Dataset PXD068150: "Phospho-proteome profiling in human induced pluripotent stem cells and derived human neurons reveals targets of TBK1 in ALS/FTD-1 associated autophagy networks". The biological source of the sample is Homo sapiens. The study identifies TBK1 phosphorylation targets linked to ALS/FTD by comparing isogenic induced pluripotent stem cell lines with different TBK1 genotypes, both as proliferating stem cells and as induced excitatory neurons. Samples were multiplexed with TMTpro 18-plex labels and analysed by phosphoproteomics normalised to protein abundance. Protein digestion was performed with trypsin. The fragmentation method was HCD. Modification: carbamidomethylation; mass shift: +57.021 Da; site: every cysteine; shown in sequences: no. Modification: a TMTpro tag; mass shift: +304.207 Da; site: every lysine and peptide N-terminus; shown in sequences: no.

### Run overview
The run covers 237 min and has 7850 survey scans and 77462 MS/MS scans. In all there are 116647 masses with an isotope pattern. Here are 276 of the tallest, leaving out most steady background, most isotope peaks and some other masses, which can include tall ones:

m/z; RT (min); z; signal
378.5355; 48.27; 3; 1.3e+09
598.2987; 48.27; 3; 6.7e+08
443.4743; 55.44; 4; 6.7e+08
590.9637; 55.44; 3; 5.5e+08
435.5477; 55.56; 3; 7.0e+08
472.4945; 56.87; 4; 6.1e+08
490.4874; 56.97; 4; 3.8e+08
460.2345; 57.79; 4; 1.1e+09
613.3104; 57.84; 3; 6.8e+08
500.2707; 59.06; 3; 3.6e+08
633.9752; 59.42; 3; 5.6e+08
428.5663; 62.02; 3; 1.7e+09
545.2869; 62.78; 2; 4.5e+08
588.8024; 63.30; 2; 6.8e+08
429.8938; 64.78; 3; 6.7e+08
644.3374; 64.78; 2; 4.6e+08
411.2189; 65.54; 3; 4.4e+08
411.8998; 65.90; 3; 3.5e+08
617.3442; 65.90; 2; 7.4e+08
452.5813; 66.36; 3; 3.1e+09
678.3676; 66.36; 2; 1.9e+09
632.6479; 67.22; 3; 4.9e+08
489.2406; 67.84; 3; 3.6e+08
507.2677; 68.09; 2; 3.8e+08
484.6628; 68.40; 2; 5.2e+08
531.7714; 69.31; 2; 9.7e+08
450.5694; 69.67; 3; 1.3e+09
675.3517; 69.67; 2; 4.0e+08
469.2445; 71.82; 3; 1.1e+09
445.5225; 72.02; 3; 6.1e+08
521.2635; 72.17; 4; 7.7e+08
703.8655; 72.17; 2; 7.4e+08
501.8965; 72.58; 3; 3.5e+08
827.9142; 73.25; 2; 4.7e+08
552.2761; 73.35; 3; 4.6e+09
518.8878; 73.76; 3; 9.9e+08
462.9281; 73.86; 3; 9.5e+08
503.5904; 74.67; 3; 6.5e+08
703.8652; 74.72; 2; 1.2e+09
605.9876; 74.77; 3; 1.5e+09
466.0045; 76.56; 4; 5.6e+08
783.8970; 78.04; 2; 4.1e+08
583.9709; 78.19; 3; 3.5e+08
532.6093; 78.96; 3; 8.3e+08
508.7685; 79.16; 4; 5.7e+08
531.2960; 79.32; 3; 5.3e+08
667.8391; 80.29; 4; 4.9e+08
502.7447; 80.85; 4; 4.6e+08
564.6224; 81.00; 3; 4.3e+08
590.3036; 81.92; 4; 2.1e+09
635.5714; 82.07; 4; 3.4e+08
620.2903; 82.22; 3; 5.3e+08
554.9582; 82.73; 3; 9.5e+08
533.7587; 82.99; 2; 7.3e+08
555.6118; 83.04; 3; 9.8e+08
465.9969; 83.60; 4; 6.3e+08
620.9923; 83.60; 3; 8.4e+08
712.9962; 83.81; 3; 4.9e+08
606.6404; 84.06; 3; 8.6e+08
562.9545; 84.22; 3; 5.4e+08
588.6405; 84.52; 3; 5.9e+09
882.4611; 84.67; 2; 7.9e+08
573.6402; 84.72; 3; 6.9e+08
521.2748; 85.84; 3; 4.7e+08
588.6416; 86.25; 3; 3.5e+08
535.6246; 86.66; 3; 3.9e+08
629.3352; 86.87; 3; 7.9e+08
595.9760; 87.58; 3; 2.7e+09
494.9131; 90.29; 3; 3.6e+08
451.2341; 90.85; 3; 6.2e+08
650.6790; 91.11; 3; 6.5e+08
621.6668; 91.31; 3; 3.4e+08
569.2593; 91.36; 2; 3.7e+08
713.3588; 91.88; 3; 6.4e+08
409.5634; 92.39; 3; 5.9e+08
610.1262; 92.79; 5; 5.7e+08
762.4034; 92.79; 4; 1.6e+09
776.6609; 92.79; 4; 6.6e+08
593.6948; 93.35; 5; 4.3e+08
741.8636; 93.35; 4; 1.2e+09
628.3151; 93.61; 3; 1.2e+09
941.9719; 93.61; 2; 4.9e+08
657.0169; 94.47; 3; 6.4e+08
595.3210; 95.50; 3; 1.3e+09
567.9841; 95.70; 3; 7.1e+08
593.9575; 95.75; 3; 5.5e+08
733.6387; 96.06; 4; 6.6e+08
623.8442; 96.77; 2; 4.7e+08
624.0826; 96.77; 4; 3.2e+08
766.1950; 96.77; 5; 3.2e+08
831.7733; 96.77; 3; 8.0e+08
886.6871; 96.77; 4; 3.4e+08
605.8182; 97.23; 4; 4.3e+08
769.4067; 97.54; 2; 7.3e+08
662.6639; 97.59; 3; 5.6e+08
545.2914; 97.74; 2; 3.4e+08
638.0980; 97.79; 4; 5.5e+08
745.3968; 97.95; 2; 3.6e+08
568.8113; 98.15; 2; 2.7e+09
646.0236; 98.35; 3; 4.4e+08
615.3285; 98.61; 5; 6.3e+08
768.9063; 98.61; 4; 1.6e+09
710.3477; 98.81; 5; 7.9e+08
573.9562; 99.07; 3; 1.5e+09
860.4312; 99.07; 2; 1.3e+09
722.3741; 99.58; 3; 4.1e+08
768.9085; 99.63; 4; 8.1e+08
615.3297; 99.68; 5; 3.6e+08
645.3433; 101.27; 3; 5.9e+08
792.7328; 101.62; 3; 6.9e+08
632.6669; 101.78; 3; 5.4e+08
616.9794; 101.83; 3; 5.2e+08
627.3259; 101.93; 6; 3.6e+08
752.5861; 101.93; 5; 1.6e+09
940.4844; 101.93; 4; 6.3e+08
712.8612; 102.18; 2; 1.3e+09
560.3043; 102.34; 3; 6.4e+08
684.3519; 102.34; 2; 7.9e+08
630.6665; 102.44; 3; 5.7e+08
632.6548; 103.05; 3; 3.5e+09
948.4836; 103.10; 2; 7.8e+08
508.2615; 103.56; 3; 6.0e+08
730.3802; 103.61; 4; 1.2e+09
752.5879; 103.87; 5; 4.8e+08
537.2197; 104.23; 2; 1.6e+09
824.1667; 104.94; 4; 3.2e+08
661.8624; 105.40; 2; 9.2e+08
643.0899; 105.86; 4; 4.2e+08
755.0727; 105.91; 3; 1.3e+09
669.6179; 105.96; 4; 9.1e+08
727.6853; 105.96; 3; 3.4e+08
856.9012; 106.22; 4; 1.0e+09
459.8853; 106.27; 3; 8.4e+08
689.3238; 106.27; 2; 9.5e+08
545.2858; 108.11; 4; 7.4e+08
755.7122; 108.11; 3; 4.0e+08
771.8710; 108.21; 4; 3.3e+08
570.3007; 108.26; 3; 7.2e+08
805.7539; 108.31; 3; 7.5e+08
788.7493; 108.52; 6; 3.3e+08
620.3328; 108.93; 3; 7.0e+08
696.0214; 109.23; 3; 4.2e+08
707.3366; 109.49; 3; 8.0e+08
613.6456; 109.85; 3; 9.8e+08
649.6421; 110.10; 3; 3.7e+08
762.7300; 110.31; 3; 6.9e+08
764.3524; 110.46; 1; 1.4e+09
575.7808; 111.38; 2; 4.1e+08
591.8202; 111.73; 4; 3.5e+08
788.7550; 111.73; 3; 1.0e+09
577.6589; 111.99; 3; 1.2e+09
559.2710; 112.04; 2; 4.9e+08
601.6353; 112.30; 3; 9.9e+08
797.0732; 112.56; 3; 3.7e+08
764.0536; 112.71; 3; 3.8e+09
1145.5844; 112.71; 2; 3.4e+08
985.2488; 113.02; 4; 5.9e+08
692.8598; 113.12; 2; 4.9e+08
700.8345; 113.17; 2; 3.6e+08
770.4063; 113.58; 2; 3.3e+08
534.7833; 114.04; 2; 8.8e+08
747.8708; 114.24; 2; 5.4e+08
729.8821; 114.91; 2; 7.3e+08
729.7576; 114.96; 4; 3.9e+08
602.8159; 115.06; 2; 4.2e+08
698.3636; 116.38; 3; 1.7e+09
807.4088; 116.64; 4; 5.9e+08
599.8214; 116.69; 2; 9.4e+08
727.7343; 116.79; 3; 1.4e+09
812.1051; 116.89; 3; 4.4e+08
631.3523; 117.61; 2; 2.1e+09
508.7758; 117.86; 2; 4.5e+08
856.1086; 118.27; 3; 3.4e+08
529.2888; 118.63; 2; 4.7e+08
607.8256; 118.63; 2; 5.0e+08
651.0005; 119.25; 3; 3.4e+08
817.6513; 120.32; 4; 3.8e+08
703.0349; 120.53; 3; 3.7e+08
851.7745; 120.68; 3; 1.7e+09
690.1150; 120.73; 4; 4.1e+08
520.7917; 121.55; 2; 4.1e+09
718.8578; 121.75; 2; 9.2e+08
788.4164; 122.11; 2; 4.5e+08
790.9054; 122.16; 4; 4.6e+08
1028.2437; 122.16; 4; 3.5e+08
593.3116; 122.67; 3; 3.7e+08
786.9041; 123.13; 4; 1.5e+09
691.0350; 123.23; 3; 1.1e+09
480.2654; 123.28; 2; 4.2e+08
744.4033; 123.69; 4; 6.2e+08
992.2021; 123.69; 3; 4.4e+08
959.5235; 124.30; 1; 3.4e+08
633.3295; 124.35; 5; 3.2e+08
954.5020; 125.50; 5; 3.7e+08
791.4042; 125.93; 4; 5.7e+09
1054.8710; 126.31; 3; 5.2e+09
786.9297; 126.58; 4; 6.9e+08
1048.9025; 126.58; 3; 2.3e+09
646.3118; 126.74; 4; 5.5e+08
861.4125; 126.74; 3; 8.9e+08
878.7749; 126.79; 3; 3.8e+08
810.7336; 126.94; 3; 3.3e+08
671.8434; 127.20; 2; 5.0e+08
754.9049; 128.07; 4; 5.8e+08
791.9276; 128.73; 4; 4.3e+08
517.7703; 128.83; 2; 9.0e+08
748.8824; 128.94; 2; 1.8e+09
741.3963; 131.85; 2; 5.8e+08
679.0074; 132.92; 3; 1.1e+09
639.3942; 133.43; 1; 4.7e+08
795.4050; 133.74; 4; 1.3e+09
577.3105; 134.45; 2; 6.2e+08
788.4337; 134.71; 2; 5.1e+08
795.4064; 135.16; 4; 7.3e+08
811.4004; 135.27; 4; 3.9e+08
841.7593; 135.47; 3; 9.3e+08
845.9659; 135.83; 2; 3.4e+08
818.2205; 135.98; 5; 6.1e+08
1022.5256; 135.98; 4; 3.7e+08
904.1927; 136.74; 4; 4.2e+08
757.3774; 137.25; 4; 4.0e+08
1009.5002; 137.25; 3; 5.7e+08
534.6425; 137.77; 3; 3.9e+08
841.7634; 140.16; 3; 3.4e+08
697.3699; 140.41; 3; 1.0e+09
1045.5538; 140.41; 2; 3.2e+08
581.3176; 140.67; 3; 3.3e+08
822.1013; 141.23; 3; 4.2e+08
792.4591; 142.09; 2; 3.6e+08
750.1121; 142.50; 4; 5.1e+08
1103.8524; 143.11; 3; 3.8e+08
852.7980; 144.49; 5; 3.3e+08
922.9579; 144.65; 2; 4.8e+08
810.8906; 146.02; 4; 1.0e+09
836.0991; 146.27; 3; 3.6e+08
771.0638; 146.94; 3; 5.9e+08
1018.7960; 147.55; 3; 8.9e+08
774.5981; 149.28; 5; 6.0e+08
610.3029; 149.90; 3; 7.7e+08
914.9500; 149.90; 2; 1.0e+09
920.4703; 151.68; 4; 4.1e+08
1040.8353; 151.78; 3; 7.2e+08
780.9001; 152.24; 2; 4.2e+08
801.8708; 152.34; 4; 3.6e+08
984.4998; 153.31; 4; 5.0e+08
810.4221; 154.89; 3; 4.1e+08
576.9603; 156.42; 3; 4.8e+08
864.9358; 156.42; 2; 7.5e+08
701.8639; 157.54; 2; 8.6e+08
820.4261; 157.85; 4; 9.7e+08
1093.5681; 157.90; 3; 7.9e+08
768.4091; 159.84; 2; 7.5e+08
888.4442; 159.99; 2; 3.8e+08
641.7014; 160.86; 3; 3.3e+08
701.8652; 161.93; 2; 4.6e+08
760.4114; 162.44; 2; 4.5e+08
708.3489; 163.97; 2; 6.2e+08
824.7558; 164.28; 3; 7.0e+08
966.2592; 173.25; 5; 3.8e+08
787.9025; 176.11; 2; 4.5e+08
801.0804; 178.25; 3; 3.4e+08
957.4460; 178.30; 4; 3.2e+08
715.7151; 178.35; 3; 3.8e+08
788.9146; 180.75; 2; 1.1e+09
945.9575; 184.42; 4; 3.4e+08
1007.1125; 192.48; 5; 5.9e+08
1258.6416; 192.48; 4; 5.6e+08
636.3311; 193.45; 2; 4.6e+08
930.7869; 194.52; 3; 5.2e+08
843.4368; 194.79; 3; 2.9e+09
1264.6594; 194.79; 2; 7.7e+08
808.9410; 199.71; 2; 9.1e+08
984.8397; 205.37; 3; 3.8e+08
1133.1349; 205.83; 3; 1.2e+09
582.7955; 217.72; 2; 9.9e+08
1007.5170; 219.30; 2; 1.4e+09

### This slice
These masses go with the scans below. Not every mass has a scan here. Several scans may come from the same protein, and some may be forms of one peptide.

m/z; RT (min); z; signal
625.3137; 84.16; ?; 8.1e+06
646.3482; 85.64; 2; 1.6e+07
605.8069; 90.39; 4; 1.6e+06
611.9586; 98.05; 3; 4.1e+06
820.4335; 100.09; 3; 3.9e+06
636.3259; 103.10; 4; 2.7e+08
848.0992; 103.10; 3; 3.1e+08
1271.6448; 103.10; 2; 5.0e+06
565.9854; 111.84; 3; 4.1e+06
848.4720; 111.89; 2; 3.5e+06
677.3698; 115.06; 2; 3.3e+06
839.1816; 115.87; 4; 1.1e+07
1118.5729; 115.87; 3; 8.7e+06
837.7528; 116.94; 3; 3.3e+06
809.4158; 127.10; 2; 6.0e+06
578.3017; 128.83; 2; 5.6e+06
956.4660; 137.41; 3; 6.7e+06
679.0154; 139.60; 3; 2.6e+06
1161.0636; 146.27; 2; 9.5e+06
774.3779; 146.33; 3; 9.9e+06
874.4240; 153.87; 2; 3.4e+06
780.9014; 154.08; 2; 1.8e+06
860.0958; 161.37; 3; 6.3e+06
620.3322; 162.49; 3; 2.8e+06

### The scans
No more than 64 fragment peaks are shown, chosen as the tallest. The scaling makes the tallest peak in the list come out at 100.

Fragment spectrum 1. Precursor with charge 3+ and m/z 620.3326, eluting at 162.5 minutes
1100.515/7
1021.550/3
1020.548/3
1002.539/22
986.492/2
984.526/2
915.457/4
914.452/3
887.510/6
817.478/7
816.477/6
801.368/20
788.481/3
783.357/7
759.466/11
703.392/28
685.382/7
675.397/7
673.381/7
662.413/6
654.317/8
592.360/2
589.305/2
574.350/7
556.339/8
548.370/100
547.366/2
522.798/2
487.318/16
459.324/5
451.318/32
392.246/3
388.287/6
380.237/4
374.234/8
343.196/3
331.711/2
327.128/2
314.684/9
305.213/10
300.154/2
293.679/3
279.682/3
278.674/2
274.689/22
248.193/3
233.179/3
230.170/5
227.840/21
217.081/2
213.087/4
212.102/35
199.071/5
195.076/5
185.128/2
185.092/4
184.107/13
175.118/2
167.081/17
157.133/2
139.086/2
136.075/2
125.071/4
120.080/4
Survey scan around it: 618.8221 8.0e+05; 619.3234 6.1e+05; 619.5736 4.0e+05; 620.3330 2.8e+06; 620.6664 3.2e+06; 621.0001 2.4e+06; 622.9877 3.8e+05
Proposed peptides:
* S[+79.9663]LSELADPNPK | 70%
* SLS[+79.9663]ELADPNPK | 25%
Peak assignments under the best match: y1 451.318, y2 548.370, y2++ 274.689, y3 662.413, y3++ 331.711, y4 759.466, y4++ 380.237, b4 801.368, b5 914.452, b7 1100.515, y10-H2O++ 685.382, b2-H3PO4 487.318, b3-H3PO4 574.350, b3-H2O 654.317, b4-H3PO4 703.392, b4-H2O 783.357, b5-H3PO4 816.477, b6-H3PO4 887.510, b7-H3PO4 1002.539, int. LA-CO 157.133, int. PN-CO 184.107, int. DP-CO 185.092, int. LA 185.128, int. SE-H2O 199.071, int. PN 212.102, int. DP 213.087, int. SE 217.081, int. LAD 300.154, int. DPN 327.128, tag ion 305.213

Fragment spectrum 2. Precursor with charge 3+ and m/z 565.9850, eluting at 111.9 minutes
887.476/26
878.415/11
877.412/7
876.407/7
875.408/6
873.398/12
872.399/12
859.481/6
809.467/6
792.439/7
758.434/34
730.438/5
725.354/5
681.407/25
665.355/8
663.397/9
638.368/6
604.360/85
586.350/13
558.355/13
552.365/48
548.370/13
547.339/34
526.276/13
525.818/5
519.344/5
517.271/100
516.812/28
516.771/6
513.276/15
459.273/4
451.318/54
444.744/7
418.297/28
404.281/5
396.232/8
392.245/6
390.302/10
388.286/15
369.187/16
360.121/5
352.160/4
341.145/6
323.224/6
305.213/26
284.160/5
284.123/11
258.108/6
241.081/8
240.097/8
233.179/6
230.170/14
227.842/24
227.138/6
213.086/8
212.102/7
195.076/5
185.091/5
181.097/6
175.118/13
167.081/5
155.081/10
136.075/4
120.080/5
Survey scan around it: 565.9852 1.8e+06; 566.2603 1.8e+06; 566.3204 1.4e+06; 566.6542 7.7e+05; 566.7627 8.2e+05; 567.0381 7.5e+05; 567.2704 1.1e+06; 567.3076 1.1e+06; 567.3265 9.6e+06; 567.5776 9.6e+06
Proposed peptides:
* LEGPGEQETK | 99%
Peak assignments: y1 451.318, y2 552.365, y3 681.407, y4 809.467, b1 418.297, b2 547.339, b3 604.360, b5 758.434, b6 887.476, y3-H2O 663.397, y4-NH3 792.439, y4-H2O++ 396.232, b3-H2O 586.350, a1 390.302, a2 519.344, a5 730.438, a6 859.481, int. GP 155.081, int. GPG 212.102, int. EQ-H2O 240.097, int. EQ 258.108, int. EGP 284.123, int. EGPG 341.145, tag ion 305.213

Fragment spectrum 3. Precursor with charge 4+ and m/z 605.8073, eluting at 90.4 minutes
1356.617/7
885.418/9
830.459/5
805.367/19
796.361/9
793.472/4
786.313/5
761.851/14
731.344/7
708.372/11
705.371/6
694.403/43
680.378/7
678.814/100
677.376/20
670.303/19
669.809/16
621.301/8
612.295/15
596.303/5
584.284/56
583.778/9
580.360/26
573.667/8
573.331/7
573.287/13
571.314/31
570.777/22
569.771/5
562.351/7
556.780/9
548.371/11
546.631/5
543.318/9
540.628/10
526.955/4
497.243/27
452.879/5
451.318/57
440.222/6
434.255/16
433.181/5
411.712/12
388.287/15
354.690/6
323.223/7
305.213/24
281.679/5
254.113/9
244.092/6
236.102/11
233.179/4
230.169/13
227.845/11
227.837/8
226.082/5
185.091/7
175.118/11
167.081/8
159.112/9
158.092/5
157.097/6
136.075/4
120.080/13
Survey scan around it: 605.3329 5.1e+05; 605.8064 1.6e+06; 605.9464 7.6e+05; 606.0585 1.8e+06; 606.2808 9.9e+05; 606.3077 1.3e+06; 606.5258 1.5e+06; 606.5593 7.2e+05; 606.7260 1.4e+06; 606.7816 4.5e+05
Proposed peptides:
* EHHNGNFTDPSSVNEK | 99%
Peak assignments: y1 451.318, y2 580.360, y3 694.403, y4 793.472, b1 434.255, b2 571.314, b3 708.372, b3++ 354.690, b4++ 411.712, b5++ 440.222, b6++ 497.243, b7++ 570.777, b8++ 621.301, b9 1356.617, b9++ 678.814, b9+++ 452.879, y2-H2O 562.351, y2-H2O++ 281.679, y3-NH3 677.376, b8-H2O++ 612.295, b9-H2O++ 669.809, b9-NH3++ 670.303, b11-H2O++ 761.851, b12-H2O++ 805.367, a2 543.318, a3 680.378, int. PS-CO 157.097, int. PS-H2O 167.081, int. PS 185.091, int. NE-H2O 226.082, int. NE 244.092, int. NGNF 433.181, immonium F 120.080, tag ion 305.213

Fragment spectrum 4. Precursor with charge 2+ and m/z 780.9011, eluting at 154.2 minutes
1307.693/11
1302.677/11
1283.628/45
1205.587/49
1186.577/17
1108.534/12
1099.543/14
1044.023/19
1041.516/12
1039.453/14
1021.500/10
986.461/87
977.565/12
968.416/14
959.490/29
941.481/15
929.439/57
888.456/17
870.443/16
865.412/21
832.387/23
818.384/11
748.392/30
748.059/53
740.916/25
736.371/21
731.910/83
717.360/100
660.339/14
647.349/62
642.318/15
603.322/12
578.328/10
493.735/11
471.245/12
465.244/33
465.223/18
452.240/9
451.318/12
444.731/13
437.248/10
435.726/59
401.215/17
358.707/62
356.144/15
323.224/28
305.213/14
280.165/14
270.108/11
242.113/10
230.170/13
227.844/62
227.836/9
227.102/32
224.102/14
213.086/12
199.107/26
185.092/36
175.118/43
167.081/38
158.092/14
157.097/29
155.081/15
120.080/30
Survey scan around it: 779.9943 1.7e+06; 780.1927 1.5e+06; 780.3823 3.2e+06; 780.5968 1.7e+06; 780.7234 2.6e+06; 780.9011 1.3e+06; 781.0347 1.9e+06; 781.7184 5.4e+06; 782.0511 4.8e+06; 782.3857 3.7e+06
Proposed peptides: unidentified

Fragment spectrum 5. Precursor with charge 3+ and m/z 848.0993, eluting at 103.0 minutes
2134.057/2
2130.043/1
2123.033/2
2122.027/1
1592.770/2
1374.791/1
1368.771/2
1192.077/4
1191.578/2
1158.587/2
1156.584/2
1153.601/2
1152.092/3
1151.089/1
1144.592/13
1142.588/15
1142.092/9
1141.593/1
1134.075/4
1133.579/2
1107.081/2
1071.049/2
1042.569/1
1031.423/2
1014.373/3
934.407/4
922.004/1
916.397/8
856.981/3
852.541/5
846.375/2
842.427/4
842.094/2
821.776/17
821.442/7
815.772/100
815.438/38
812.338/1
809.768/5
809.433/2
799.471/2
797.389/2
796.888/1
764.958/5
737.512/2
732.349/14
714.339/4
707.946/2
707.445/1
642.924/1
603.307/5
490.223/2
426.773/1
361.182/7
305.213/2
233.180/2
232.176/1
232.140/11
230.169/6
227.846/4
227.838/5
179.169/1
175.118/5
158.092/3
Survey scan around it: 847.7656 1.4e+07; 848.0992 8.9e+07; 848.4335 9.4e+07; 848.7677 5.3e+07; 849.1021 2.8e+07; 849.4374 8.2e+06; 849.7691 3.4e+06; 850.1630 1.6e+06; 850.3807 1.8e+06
Proposed peptides:
* KDKEDS[+79.9663]DELEEGR | 99%
Peak assignments: y1 175.118, y2 232.140, y3 361.182, y4 490.223, y5 603.307, y6 732.349, y8 1014.373, b1 737.512, b2 852.541, b2++ 426.773, b3++ 642.924, b4++ 707.445, b5++ 764.958, y1-NH3 158.092, y6-H2O 714.339, y8-H3PO4 916.397, y9-H3PO4 1031.423, y11-H3PO4 1592.770, y11-H3PO4++ 796.888, b6-H3PO4++ 799.471, b7-H3PO4++ 856.981, b10-H3PO4++ 1042.569, b11-H3PO4++ 1107.081, p-H3PO4+++ 815.438, p-H2O+++ 842.094, p-NH3+++ 842.427, tag ion 305.213, b4++ iso1 707.946, y11-H3PO4++ iso1 797.389, p-H3PO4+++ iso1 815.772

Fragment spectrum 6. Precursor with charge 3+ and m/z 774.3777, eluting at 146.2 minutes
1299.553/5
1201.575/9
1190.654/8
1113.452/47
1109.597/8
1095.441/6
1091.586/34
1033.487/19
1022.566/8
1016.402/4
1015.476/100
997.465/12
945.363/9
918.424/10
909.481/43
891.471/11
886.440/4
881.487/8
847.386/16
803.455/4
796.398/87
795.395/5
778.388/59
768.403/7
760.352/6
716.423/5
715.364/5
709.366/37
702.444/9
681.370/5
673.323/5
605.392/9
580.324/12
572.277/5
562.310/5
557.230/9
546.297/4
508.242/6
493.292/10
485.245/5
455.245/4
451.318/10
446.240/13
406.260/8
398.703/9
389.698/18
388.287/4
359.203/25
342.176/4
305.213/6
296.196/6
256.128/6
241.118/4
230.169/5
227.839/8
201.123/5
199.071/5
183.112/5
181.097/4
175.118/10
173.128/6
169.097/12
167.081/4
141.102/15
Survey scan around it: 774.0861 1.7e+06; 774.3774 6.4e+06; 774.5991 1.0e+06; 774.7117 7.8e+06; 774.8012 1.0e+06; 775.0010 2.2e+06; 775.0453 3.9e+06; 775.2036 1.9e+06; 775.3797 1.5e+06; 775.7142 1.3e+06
Proposed peptides:
* TSSESIISVPASSTSGS[+79.9663]PSR | 70%
* TSSESIISVPASSTS[+79.9663]GSPSR | 25%
Peak assignments under the best match: y1 175.118, y3 359.203, y9 945.363, y10 1016.402, y11 1113.452, y11++ 557.230, y13 1299.553, b1 406.260, b2 493.292, b3 580.324, b4 709.366, b5 796.398, b6 909.481, b7 1022.566, b8 1109.597, y3-NH3 342.176, y5-H3PO4 485.245, y6-H3PO4 572.277, y7-H3PO4 673.323, y8-H3PO4 760.352, y9-H3PO4 847.386, y10-H3PO4 918.424, y11-H3PO4 1015.476, y11-H2O 1095.441, y11-H3PO4++ 508.242, y13-H3PO4 1201.575, b3-H2O 562.310, b5-H2O 778.388, b6-H2O 891.471, b8-H2O 1091.586, b9-H2O 1190.654, a4 681.370, a5 768.403, a6 881.487, int. PA-CO 141.102, int. PA 169.097, int. SI-CO 173.128, int. SI-H2O 183.112, int. SI 201.123, int. PAS 256.128, tag ion 305.213

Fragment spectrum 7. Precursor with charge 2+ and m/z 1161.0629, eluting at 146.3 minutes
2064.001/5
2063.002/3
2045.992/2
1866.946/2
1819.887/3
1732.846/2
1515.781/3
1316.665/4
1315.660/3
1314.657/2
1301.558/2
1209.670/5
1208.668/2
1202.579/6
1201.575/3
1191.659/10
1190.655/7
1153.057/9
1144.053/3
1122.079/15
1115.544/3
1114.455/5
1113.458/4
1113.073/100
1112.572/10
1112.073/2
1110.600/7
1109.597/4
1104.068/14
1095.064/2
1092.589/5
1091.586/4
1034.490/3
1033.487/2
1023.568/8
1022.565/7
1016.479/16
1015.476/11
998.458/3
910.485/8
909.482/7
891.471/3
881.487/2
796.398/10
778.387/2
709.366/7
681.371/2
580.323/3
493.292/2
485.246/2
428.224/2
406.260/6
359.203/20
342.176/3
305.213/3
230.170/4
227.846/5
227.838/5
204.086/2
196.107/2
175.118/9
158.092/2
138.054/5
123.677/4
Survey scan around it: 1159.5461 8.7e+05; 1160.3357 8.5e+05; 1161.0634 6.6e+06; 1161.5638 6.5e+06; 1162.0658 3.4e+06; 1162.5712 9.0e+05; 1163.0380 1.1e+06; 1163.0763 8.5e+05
Proposed peptides:
* TSSESIISVPASSTSGS[+79.9663]PSR | 98%
Peak assignments: y1 175.118, y3 359.203, y11 1113.458, b1 406.260, b2 493.292, b3 580.323, b4 709.366, b5 796.398, b6 909.482, b7 1022.565, b8 1109.597, b9 1208.668, y1-NH3 158.092, y3-NH3 342.176, y4-H3PO4 428.224, y5-H3PO4 485.246, y11-H3PO4 1015.476, y13-H3PO4 1201.575, y14-H3PO4 1314.657, b5-H2O 778.387, b6-H2O 891.471, b8-H2O 1091.586, b9-H2O 1190.655, a4 681.371, a6 881.487, p-H3PO4++ 1112.073, tag ion 305.213, b6 iso1 910.485, b7 iso1 1023.568, b8-H2O iso1 1092.589, y11 iso1 1114.455, b9-H2O iso1 1191.659

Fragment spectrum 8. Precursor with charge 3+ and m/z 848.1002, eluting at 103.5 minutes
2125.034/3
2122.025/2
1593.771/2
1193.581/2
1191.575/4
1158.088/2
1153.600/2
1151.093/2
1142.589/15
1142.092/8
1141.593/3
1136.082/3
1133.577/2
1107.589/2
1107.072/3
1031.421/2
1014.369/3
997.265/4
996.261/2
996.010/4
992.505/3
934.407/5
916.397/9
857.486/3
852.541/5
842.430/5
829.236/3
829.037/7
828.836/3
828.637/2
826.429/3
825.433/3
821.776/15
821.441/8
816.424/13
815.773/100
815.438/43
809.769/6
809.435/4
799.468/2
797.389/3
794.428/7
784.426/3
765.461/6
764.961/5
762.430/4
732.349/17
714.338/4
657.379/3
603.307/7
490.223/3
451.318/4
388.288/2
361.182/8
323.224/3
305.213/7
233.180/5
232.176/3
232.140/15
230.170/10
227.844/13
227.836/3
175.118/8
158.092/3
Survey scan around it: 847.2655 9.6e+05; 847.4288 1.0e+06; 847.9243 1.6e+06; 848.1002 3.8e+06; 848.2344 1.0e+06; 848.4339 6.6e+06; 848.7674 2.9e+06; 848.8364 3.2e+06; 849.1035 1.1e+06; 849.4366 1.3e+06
The same precursor as scan 5. Recurring here: that scan's b5++, y1, y2, y3, y4, y5, y6 and y8.
Proposed peptides:
* KDKEDS[+79.9663]DELEEGR | 99%
Peak assignments: y1 175.118, y2 232.140, y3 361.182, y4 490.223, y5 603.307, y6 732.349, y8 1014.369, b2 852.541, b5++ 764.961, y1-NH3 158.092, y6-H2O 714.338, y8-H3PO4 916.397, y9-H3PO4 1031.421, b6-H3PO4++ 799.468, p-H3PO4+++ 815.438, p-NH3+++ 842.430, tag ion 305.213, b5++ iso1 765.461, p-H3PO4+++ iso1 815.773

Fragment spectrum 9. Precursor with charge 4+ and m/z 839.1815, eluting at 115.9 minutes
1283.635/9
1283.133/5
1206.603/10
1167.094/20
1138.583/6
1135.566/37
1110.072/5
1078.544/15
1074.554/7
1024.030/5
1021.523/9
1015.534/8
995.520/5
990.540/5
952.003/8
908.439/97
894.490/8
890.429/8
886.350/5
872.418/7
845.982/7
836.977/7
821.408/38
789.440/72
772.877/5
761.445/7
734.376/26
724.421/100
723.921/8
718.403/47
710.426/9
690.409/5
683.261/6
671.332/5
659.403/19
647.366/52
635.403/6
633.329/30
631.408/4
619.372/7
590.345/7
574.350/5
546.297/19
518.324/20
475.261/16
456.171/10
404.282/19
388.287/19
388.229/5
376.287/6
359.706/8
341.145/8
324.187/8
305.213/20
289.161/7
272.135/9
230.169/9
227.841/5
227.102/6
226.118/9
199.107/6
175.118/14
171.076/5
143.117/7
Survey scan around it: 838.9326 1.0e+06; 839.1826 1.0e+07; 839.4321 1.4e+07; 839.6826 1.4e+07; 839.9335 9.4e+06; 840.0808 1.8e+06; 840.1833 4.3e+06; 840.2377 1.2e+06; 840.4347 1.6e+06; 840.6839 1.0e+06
Proposed peptides:
* VNEAAPEKPQDDSGTAGGISSTSASVNR | 99%
Peak assignments: y1 175.118, y2 289.161, y3 388.229, y4 475.261, y5 546.297, y6 633.329, y7 734.376, y8 821.408, y9 908.439, y10 1021.523, y11 1078.544, y12 1135.566, y13 1206.603, y23++ 1283.133, b1 404.282, b2 518.324, b3 647.366, b4 718.403, b5 789.440, b7 1015.534, b8++ 724.421, b10++ 836.977, b11++ 894.490, b12++ 952.003, b13++ 995.520, b14++ 1024.030, b15++ 1074.554, b16++ 1110.072, b17++ 1138.583, b18++ 1167.094, y2-NH3 272.135, y9-H2O 890.429, a1 376.287, a3 619.372, a4 690.409, a5 761.445, int. PE-CO 199.107, int. PQ 226.118, int. PE 227.102, int. PQD 341.145, int. PQDD 456.171, int. PEK 659.403, tag ion 305.213, y23++ iso1 1283.635

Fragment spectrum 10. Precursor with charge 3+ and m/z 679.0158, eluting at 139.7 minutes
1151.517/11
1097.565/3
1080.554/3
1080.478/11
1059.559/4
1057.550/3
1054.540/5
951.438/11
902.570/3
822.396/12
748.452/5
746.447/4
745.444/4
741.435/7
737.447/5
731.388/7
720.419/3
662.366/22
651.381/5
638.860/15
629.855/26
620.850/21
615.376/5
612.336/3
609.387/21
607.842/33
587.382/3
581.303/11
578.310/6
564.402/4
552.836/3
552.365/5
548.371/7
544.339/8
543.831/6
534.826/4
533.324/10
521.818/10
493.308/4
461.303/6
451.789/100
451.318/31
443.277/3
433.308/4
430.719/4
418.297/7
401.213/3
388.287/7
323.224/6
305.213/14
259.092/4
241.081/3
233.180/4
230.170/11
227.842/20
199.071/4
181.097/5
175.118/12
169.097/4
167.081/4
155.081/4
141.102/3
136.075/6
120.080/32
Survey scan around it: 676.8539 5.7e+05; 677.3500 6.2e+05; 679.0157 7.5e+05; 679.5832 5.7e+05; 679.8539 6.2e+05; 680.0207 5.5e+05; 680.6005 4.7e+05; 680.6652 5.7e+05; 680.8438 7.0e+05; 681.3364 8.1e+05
Proposed peptides:
* LDECEEAFQGTK | 99%
Peak assignments: y1 451.318, y2 552.365, y3 609.387, y4 737.447, b1 418.297, b2 533.324, b3 662.366, b4 822.396, b5 951.438, b6 1080.478, b7 1151.517, y1-H2O 433.308, y4-NH3 720.419, immonium F 120.080, tag ion 305.213

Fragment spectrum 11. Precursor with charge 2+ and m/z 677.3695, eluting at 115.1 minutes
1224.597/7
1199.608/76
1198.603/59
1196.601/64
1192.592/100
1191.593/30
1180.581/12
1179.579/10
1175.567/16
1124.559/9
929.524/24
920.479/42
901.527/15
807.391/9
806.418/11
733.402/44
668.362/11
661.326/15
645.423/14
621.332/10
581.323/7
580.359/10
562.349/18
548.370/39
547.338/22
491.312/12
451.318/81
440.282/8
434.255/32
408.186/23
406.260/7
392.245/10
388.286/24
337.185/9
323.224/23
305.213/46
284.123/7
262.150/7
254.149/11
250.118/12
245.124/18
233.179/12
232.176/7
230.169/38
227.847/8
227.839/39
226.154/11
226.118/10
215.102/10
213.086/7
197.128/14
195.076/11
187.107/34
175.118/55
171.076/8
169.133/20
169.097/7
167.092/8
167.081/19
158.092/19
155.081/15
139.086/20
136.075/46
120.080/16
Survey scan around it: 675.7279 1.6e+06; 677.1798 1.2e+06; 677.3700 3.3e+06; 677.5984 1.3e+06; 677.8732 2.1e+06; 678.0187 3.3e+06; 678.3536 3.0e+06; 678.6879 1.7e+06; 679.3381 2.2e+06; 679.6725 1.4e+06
Proposed peptides:
* ELEGPVYSR | 99%
Peak assignments: y1 175.118, y2 262.150, y5 621.332, y7 807.391, y8 920.479, b1 434.255, b2 547.338, b4 733.402, b6 929.524, y1-NH3 158.092, y2-NH3 245.124, y3-NH3 408.186, y6-NH3 661.326, a1 406.260, a6 901.527, p-H2O++ 668.362, int. GPV 254.149, int. EGP 284.123, immonium Y 136.075, tag ion 305.213

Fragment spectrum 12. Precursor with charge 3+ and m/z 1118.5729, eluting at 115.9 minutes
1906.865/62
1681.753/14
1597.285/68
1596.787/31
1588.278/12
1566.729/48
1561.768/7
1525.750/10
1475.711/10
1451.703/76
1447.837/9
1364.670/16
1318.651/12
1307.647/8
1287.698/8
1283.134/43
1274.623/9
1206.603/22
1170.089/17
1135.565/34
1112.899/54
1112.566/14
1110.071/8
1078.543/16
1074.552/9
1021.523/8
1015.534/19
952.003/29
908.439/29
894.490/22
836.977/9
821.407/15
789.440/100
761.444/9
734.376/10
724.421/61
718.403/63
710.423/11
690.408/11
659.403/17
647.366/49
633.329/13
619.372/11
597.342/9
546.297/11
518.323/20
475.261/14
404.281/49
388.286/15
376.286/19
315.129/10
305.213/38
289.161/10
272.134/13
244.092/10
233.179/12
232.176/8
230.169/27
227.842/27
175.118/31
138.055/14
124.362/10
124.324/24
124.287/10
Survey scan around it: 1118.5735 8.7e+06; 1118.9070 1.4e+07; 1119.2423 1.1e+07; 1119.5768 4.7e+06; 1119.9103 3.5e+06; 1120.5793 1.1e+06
The same neutral mass as scan 9, at another charge and at about the same time. The peaks in common include that scan's y7, y8, y9, y10, y11, y12, y13 and y23++.
Proposed peptides:
* VNEAAPEKPQDDSGTAGGISSTSASVNR | 99%
Peak assignments: y1 175.118, y2 289.161, y4 475.261, y5 546.297, y6 633.329, y7 734.376, y8 821.407, y9 908.439, y10 1021.523, y11 1078.543, y12 1135.565, y13 1206.603, y14 1307.647, y15 1364.670, y16 1451.703, y17 1566.729, y18 1681.753, y20 1906.865, y21++ 1170.089, y23++ 1283.134, y24++ 1318.651, y27++ 1475.711, b1 404.281, b2 518.323, b3 647.366, b4 718.403, b5 789.440, b7 1015.534, b8 1447.837, b8++ 724.421, b10++ 836.977, b11++ 894.490, b12++ 952.003, b15++ 1074.552, b16++ 1110.071, y2-NH3 272.134, y23-NH3++ 1274.623, a1 376.286, a3 619.372, a4 690.408, a5 761.444, p-H2O+++ 1112.566, p-NH3+++ 1112.899, int. NE 244.092, int. NEA 315.129, int. PEK 659.403, tag ion 305.213

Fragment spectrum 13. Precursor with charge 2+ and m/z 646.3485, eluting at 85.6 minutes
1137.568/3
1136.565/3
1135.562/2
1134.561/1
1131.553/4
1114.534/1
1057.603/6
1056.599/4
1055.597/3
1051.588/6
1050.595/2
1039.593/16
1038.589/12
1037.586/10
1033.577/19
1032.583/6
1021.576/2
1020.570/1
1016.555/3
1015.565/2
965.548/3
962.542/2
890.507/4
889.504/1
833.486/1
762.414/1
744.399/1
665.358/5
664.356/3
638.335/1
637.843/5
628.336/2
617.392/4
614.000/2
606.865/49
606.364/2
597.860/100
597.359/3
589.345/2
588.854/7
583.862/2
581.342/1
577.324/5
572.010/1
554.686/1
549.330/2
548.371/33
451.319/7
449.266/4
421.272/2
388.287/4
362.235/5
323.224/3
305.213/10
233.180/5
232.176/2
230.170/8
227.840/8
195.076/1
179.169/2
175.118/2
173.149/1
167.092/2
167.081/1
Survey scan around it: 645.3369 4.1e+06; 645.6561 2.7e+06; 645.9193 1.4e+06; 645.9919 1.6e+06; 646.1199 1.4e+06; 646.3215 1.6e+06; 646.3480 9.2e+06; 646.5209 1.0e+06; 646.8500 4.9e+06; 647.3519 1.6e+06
Proposed peptides: unidentified

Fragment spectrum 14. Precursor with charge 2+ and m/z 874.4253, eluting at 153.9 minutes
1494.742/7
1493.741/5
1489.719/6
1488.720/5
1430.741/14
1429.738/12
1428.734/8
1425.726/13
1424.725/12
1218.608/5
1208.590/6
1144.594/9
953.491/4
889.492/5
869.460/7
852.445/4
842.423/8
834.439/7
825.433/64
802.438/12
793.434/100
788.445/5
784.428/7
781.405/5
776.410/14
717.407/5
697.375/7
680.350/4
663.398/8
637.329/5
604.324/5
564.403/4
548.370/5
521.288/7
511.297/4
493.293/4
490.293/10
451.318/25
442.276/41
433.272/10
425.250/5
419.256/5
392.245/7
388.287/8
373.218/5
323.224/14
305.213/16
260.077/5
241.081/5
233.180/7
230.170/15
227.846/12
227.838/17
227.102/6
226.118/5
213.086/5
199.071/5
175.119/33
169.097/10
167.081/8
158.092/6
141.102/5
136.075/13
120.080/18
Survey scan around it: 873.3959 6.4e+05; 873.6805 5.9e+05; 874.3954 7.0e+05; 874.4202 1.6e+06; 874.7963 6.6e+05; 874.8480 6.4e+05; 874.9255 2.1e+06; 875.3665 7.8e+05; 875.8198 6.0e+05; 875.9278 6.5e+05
Proposed peptides:
* SEM[+15.9949]IATWS[+79.9663]PAVR | 99%
Peak assignments: y1 175.119, y4 442.276, b1 392.245, b2 521.288, b4 781.405, b5 852.445, b6 953.491, y1-NH3 158.092, y4-NH3 425.250, y5-H3PO4 511.297, y6-H3PO4 697.375, y8-H3PO4 869.460, b3-CH4SO 604.324, b4-CH4SO 717.407, b5-CH4SO 788.445, b5-H2O 834.439, b6-CH4SO 889.492, b8-H3PO4 1208.590, a2 493.293, p-H3PO4++ 825.433, p-CH4SO++ 842.423, tag ion 305.213

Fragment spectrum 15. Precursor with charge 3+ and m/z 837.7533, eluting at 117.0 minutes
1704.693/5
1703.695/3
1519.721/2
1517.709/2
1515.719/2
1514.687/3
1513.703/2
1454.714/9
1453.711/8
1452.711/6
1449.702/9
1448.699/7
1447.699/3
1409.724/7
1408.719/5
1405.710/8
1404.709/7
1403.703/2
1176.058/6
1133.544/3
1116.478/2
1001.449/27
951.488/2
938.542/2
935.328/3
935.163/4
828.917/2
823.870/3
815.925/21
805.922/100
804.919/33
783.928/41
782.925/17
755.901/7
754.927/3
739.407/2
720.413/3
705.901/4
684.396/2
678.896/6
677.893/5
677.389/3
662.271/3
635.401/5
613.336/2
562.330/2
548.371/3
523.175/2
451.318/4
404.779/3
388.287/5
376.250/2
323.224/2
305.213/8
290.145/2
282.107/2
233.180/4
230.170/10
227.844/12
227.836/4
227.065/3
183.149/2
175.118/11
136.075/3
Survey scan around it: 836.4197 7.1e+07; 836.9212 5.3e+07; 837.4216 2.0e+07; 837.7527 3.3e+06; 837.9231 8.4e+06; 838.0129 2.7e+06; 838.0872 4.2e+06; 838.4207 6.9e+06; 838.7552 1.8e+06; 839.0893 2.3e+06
Proposed peptides:
* AKPCCAVDPIENEEDR | 90%
Peak assignments: y1 175.118, y2 290.145, y5 662.271, y8 1001.449, y9 1116.478, y14 1703.695, b1 376.250, b2++ 404.779, b5++ 613.336, b8++ 755.901, tag ion 305.213, y14 iso1 1704.693

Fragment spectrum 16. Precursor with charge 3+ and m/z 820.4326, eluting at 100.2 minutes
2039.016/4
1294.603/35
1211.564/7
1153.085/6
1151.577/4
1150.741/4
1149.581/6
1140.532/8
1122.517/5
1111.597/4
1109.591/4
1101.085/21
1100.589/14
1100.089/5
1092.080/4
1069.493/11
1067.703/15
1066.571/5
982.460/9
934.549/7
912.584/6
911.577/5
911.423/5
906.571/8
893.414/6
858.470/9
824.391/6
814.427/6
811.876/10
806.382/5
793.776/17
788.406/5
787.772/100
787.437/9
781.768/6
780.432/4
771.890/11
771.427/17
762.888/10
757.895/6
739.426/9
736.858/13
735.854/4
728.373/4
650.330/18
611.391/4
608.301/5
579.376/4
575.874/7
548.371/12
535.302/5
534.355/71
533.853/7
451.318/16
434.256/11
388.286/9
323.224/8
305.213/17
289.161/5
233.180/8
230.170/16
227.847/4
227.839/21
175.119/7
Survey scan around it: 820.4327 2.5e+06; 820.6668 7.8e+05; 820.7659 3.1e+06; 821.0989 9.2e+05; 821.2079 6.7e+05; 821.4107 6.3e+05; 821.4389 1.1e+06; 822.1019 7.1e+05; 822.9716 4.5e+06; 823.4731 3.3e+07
Proposed peptides:
* ETDSSSASAAT[+79.9663]PSKK | 99%
Peak assignments: y1 451.318, y4 1067.703, y4++ 534.355, b1 434.256, b2 535.302, b3 650.330, b5 824.391, b6 911.423, b7 982.460, b8 1069.493, b9 1140.532, b10 1211.564, y5-H3PO4 1150.741, y5-H3PO4++ 575.874, y6-H3PO4++ 611.391, b5-H2O 806.382, b6-H2O 893.414, b9-H2O 1122.517, b11-H3PO4 1294.603, p-H3PO4+++ 787.772, p-H2O+++ 814.427, tag ion 305.213

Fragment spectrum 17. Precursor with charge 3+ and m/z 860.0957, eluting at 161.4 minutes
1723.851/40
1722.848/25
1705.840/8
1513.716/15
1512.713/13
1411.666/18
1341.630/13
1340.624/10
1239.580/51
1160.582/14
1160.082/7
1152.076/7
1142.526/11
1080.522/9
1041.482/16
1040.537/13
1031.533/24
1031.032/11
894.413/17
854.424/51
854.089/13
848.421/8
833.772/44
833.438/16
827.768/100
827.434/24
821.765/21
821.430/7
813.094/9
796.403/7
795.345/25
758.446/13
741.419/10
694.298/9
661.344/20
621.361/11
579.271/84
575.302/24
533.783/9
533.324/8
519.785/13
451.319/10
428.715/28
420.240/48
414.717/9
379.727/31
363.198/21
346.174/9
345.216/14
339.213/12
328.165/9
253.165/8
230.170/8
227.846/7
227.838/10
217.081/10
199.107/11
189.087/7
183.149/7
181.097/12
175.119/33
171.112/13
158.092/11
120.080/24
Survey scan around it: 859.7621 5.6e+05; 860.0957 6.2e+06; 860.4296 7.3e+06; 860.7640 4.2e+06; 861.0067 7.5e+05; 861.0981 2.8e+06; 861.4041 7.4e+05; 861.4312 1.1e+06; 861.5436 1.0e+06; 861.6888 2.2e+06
Proposed peptides:
* DLRS[+79.9663]PLTATPTFVTDSESTR | 99%
Peak assignments: y1 175.119, y3 363.198, y5 579.271, y6 694.298, y7 795.345, y8 894.413, y9 1041.482, y10 1142.526, y11 1239.580, y12 1340.624, y13 1411.666, y14 1512.713, y16 1722.848, b1 420.240, b2 533.324, b3++ 345.216, b4++ 428.715, b6++ 533.783, y1-NH3 158.092, y3-NH3 346.174, y19-H3PO4++ 1031.032, b4-H3PO4 758.446, b4-H3PO4++ 379.727, b7-H2O++ 575.302, b9-H3PO4++ 621.361, b9-H2O++ 661.344, p-H3PO4+++ 827.434, p-H2O+++ 854.089, p-NH3+++ 854.424, int. TP-CO 171.112, int. TP-H2O 181.097, int. ST 189.087, int. TP 199.107, int. TD 217.081, immonium F 120.080, y19-H3PO4++ iso1 1031.533, y12 iso1 1341.630, y14 iso1 1513.716, y16 iso1 1723.851

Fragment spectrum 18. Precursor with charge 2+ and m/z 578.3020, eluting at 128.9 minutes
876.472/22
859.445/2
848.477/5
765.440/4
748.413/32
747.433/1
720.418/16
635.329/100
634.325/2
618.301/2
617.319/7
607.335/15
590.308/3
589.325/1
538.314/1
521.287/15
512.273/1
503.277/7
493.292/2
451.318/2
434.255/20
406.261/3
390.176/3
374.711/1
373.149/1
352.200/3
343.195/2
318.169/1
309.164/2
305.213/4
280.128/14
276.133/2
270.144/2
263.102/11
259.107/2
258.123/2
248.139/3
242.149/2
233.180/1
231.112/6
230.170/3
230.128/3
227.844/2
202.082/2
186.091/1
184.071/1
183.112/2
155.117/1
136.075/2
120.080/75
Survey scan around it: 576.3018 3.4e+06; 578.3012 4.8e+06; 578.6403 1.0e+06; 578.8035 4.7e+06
Proposed peptides:
* ESNIQFN | 98%
Peak assignments: y2 280.128, b1 434.255, b2 521.287, b3 635.329, b4 748.413, b5 876.472, y2-NH3 263.102, y3-H2O 390.176, b2-H2O 503.277, b3-H2O 617.319, b3-NH3 618.301, b5-NH3 859.445, a1 406.261, a2 493.292, a3 607.335, a4 720.418, a5 848.477, int. SN-H2O 184.071, int. SN 202.082, int. IQ 242.149, int. QF-CO 248.139, int. QF 276.133, immonium F 120.080, tag ion 305.213

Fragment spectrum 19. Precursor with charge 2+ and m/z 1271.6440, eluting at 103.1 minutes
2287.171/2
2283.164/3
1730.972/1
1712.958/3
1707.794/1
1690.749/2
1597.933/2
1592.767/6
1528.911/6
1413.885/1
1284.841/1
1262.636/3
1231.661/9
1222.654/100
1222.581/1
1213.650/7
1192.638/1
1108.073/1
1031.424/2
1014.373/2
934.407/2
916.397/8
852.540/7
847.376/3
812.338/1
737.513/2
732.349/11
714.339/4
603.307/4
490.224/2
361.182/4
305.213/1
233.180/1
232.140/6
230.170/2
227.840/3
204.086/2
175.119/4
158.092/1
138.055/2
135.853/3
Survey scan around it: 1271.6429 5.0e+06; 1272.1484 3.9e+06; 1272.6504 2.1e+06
The same neutral mass as scan 5, at another charge and at about the same time. The peaks in common include that scan's b2, y1, y2, y3, y4, y5, y6 and y8.
Proposed peptides:
* KDKEDS[+79.9663]DELEEGR | 99%
Peak assignments: y1 175.119, y2 232.140, y3 361.182, y4 490.224, y5 603.307, y6 732.349, y7 847.376, y8 1014.373, y11 1690.749, b1 737.513, b2 852.540, b3 1284.841, b4 1413.885, b5 1528.911, y1-NH3 158.092, y6-H2O 714.339, y8-H3PO4 916.397, y9-H3PO4 1031.424, y11-H3PO4 1592.767, y12-H3PO4 1707.794, b6-H3PO4 1597.933, b7-H3PO4 1712.958, p-H3PO4++ 1222.654, p-H2O++ 1262.636, tag ion 305.213

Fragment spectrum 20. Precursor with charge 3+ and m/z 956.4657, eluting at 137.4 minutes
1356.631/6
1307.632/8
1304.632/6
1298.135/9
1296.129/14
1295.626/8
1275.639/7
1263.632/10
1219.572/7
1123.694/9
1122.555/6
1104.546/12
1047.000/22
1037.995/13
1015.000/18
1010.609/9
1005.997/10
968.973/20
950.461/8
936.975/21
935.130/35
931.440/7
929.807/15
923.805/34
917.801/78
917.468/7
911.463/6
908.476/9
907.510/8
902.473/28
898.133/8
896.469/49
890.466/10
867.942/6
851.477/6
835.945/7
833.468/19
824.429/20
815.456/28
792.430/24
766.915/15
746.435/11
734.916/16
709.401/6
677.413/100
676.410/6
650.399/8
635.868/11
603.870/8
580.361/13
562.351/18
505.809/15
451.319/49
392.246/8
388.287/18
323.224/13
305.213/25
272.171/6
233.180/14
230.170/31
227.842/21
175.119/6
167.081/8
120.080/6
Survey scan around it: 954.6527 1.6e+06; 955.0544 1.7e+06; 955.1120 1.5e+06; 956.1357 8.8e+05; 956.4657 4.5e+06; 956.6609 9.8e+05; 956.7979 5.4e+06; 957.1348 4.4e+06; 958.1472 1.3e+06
Proposed peptides:
* SKGELM[+15.9949]FDDSSDSS[+79.9663]PEK | 95%
Peak assignments: y1 451.319, y2 580.361, y3 677.413, y5 931.440, b1 392.246, b4 1010.609, b4++ 505.809, b5 1123.694, b5++ 562.351, b6++ 635.868, b7++ 709.401, b8++ 766.915, b9++ 824.429, b10++ 867.942, b11++ 911.463, b12++ 968.973, y4-H3PO4 746.435, y5-H3PO4 833.468, y8-H3PO4 1122.555, b14-H3PO4++ 1047.000, p-H3PO4+++ 923.805, p-CH4SO+++ 935.130, p-H2O+++ 950.461, immonium F 120.080, tag ion 305.213

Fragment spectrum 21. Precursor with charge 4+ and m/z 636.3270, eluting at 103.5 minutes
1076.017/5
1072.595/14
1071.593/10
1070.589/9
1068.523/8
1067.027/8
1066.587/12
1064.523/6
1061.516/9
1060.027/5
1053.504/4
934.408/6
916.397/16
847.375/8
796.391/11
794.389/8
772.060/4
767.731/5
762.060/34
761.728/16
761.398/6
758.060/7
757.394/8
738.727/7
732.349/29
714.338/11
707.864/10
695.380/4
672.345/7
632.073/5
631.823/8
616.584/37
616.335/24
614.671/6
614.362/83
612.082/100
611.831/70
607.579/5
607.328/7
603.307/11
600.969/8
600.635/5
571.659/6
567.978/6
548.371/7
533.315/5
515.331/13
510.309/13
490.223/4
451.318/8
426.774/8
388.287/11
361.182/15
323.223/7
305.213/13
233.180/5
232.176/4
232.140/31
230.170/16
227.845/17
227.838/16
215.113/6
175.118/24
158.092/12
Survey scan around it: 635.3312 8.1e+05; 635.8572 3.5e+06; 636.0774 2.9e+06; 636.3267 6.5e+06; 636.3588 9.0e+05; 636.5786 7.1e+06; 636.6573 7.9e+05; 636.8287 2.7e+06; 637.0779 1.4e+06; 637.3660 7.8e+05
The same neutral mass as scan 8, at another charge and at about the same time. The peaks in common include scan 8's y1, y2, y3, y4, y5 and y6.
Proposed peptides:
* KDKEDS[+79.9663]DELEEGR | 99%
Peak assignments: y1 175.118, y2 232.140, y3 361.182, y4 490.223, y5 603.307, y6 732.349, y7 847.375, b2++ 426.774, b5+++ 510.309, y1-NH3 158.092, y2-NH3 215.113, y6-H2O 714.338, y8-H3PO4 916.397, p-H3PO4++++ 611.831, p-H2O++++ 631.823, p-NH3++++ 632.073, tag ion 305.213, p-H3PO4++++ iso1 612.082

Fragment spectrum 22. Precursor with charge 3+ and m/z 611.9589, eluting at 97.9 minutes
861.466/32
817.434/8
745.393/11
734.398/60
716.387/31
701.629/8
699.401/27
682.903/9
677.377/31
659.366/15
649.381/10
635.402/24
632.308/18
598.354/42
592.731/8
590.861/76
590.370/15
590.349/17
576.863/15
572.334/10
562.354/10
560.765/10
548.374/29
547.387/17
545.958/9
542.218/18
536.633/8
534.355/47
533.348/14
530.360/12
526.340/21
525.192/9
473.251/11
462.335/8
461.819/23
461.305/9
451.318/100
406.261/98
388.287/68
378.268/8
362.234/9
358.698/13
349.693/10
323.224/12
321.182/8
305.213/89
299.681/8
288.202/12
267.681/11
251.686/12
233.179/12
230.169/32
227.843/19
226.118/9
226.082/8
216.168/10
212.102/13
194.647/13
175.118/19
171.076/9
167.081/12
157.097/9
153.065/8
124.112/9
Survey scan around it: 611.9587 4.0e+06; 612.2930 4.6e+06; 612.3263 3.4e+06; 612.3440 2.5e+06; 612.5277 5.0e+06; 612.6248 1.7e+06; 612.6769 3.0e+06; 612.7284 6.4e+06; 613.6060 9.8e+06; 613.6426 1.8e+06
Proposed peptides:
* TPSSGM[+15.9949]S[+79.9663]STM[+15.9949]K | 60%
* TPSSGM[+15.9949]SS[+79.9663]TM[+15.9949]K | 35%
Peak assignments under the best match: y1 451.318, y2 598.354, y2++ 299.681, y3 699.401, b1 406.261, b3 590.349, b4 677.377, b5 734.398, y2-CH4SO 534.355, y2-CH4SO++ 267.681, y3-CH4SO 635.402, y6-NH3++ 542.218, b3-H2O 572.334, b4-H2O 659.366, b5-H2O 716.387, b6-CH4SO 817.434, a1 378.268, a3 562.354, a4 649.381, tag ion 305.213

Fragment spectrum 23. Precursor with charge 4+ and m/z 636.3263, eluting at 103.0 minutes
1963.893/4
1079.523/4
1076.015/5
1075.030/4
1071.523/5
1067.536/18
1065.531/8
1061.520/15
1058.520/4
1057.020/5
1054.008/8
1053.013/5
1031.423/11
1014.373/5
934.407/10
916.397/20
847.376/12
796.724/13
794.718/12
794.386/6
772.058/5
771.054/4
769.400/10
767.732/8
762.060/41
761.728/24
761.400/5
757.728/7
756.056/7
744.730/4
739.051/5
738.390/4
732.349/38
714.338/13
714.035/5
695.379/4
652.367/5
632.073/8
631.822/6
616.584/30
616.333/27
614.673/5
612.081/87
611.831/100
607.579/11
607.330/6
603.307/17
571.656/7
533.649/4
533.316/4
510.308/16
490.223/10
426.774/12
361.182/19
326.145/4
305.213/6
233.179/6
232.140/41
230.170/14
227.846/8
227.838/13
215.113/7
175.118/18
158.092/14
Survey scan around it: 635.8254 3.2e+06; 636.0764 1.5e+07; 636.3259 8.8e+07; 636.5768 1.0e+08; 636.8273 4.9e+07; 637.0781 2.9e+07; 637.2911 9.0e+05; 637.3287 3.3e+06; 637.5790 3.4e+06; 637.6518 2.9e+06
The same neutral mass as scan 5, at another charge and at about the same time. The peaks in common include scan 5's b2++, y1, y2, y3, y4, y5, y6 and y8.
Proposed peptides:
* KDKEDS[+79.9663]DELEEGR | 99%
Peak assignments: y1 175.118, y2 232.140, y3 361.182, y4 490.223, y5 603.307, y6 732.349, y7 847.376, y8 1014.373, b2++ 426.774, b5+++ 510.308, b11+++ 771.054, y1-NH3 158.092, y2-NH3 215.113, y6-H2O 714.338, y8-H3PO4 916.397, y9-H3PO4 1031.423, p-H3PO4++++ 611.831, p-H2O++++ 631.822, p-NH3++++ 632.073, tag ion 305.213, p-H3PO4++++ iso1 612.081

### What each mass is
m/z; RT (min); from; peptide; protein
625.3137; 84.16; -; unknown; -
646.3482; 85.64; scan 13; unknown; -
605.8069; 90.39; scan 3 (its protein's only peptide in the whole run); EHHNGNFTDPSSVNEK; VMP1 (rests on one peptide)
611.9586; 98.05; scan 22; TPSSGM[+15.9949]S[+79.9663]STM[+15.9949]K (site uncertain); UBR4
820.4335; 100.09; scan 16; ETDSSSASAAT[+79.9663]PSKK; USP14
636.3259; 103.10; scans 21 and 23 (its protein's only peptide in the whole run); KDKEDS[+79.9663]DELEEGR; RCOR2 (rests on one peptide)
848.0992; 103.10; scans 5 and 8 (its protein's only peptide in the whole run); KDKEDS[+79.9663]DELEEGR; RCOR2 (rests on one peptide)
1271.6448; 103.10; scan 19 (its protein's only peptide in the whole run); KDKEDS[+79.9663]DELEEGR; RCOR2 (rests on one peptide)
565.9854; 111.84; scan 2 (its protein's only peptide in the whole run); LEGPGEQETK; SLC29A1 (rests on one peptide)
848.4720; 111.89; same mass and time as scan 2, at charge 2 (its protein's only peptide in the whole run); LEGPGEQETK; SLC29A1 (rests on one peptide)
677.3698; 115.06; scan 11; ELEGPVYSR; SRGAP2
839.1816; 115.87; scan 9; VNEAAPEKPQDDSGTAGGISSTSASVNR; UBR4
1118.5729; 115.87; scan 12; VNEAAPEKPQDDSGTAGGISSTSASVNR; UBR4
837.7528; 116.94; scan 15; AKPCCAVDPIENEEDR; UBR4
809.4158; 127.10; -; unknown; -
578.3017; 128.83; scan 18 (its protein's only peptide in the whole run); ESNIQFN; MRPS31 (rests on one peptide)
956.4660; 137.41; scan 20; SKGELM[+15.9949]FDDSSDSS[+79.9663]PEK; PAXIP1
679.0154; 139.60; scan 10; LDECEEAFQGTK; PSME3
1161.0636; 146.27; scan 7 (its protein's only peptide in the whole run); TSSESIISVPASSTSGS[+79.9663]PSR; ABLIM2 (rests on one peptide)
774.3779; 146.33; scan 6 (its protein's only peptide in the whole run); TSSESIISVPASSTSGS[+79.9663]PSR (site uncertain); ABLIM2 (rests on one peptide)
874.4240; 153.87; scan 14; SEM[+15.9949]IATWS[+79.9663]PAVR; PAXIP1
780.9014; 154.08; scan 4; unknown; -
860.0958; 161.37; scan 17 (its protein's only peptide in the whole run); DLRS[+79.9663]PLTATPTFVTDSESTR; NR2C1 (rests on one peptide)
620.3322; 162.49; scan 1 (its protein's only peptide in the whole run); S[+79.9663]LSELADPNPK (site uncertain); PSD (rests on one peptide)

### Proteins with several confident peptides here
- Scans 9, 12, 15 and 22: 3 peptides of E3 ubiquitin-protein ligase UBR4 (UBR4, Q5T4S7). These scans cover residues 1731-1741, 3717-3732 and 3767-3794 of its 5183 residues.
- Scans 14 and 20: 2 peptides of PAX-interacting protein 1 (PAXIP1, Q6ZW49). These scans cover residues 243-259 and 325-336 of its 1069 residues.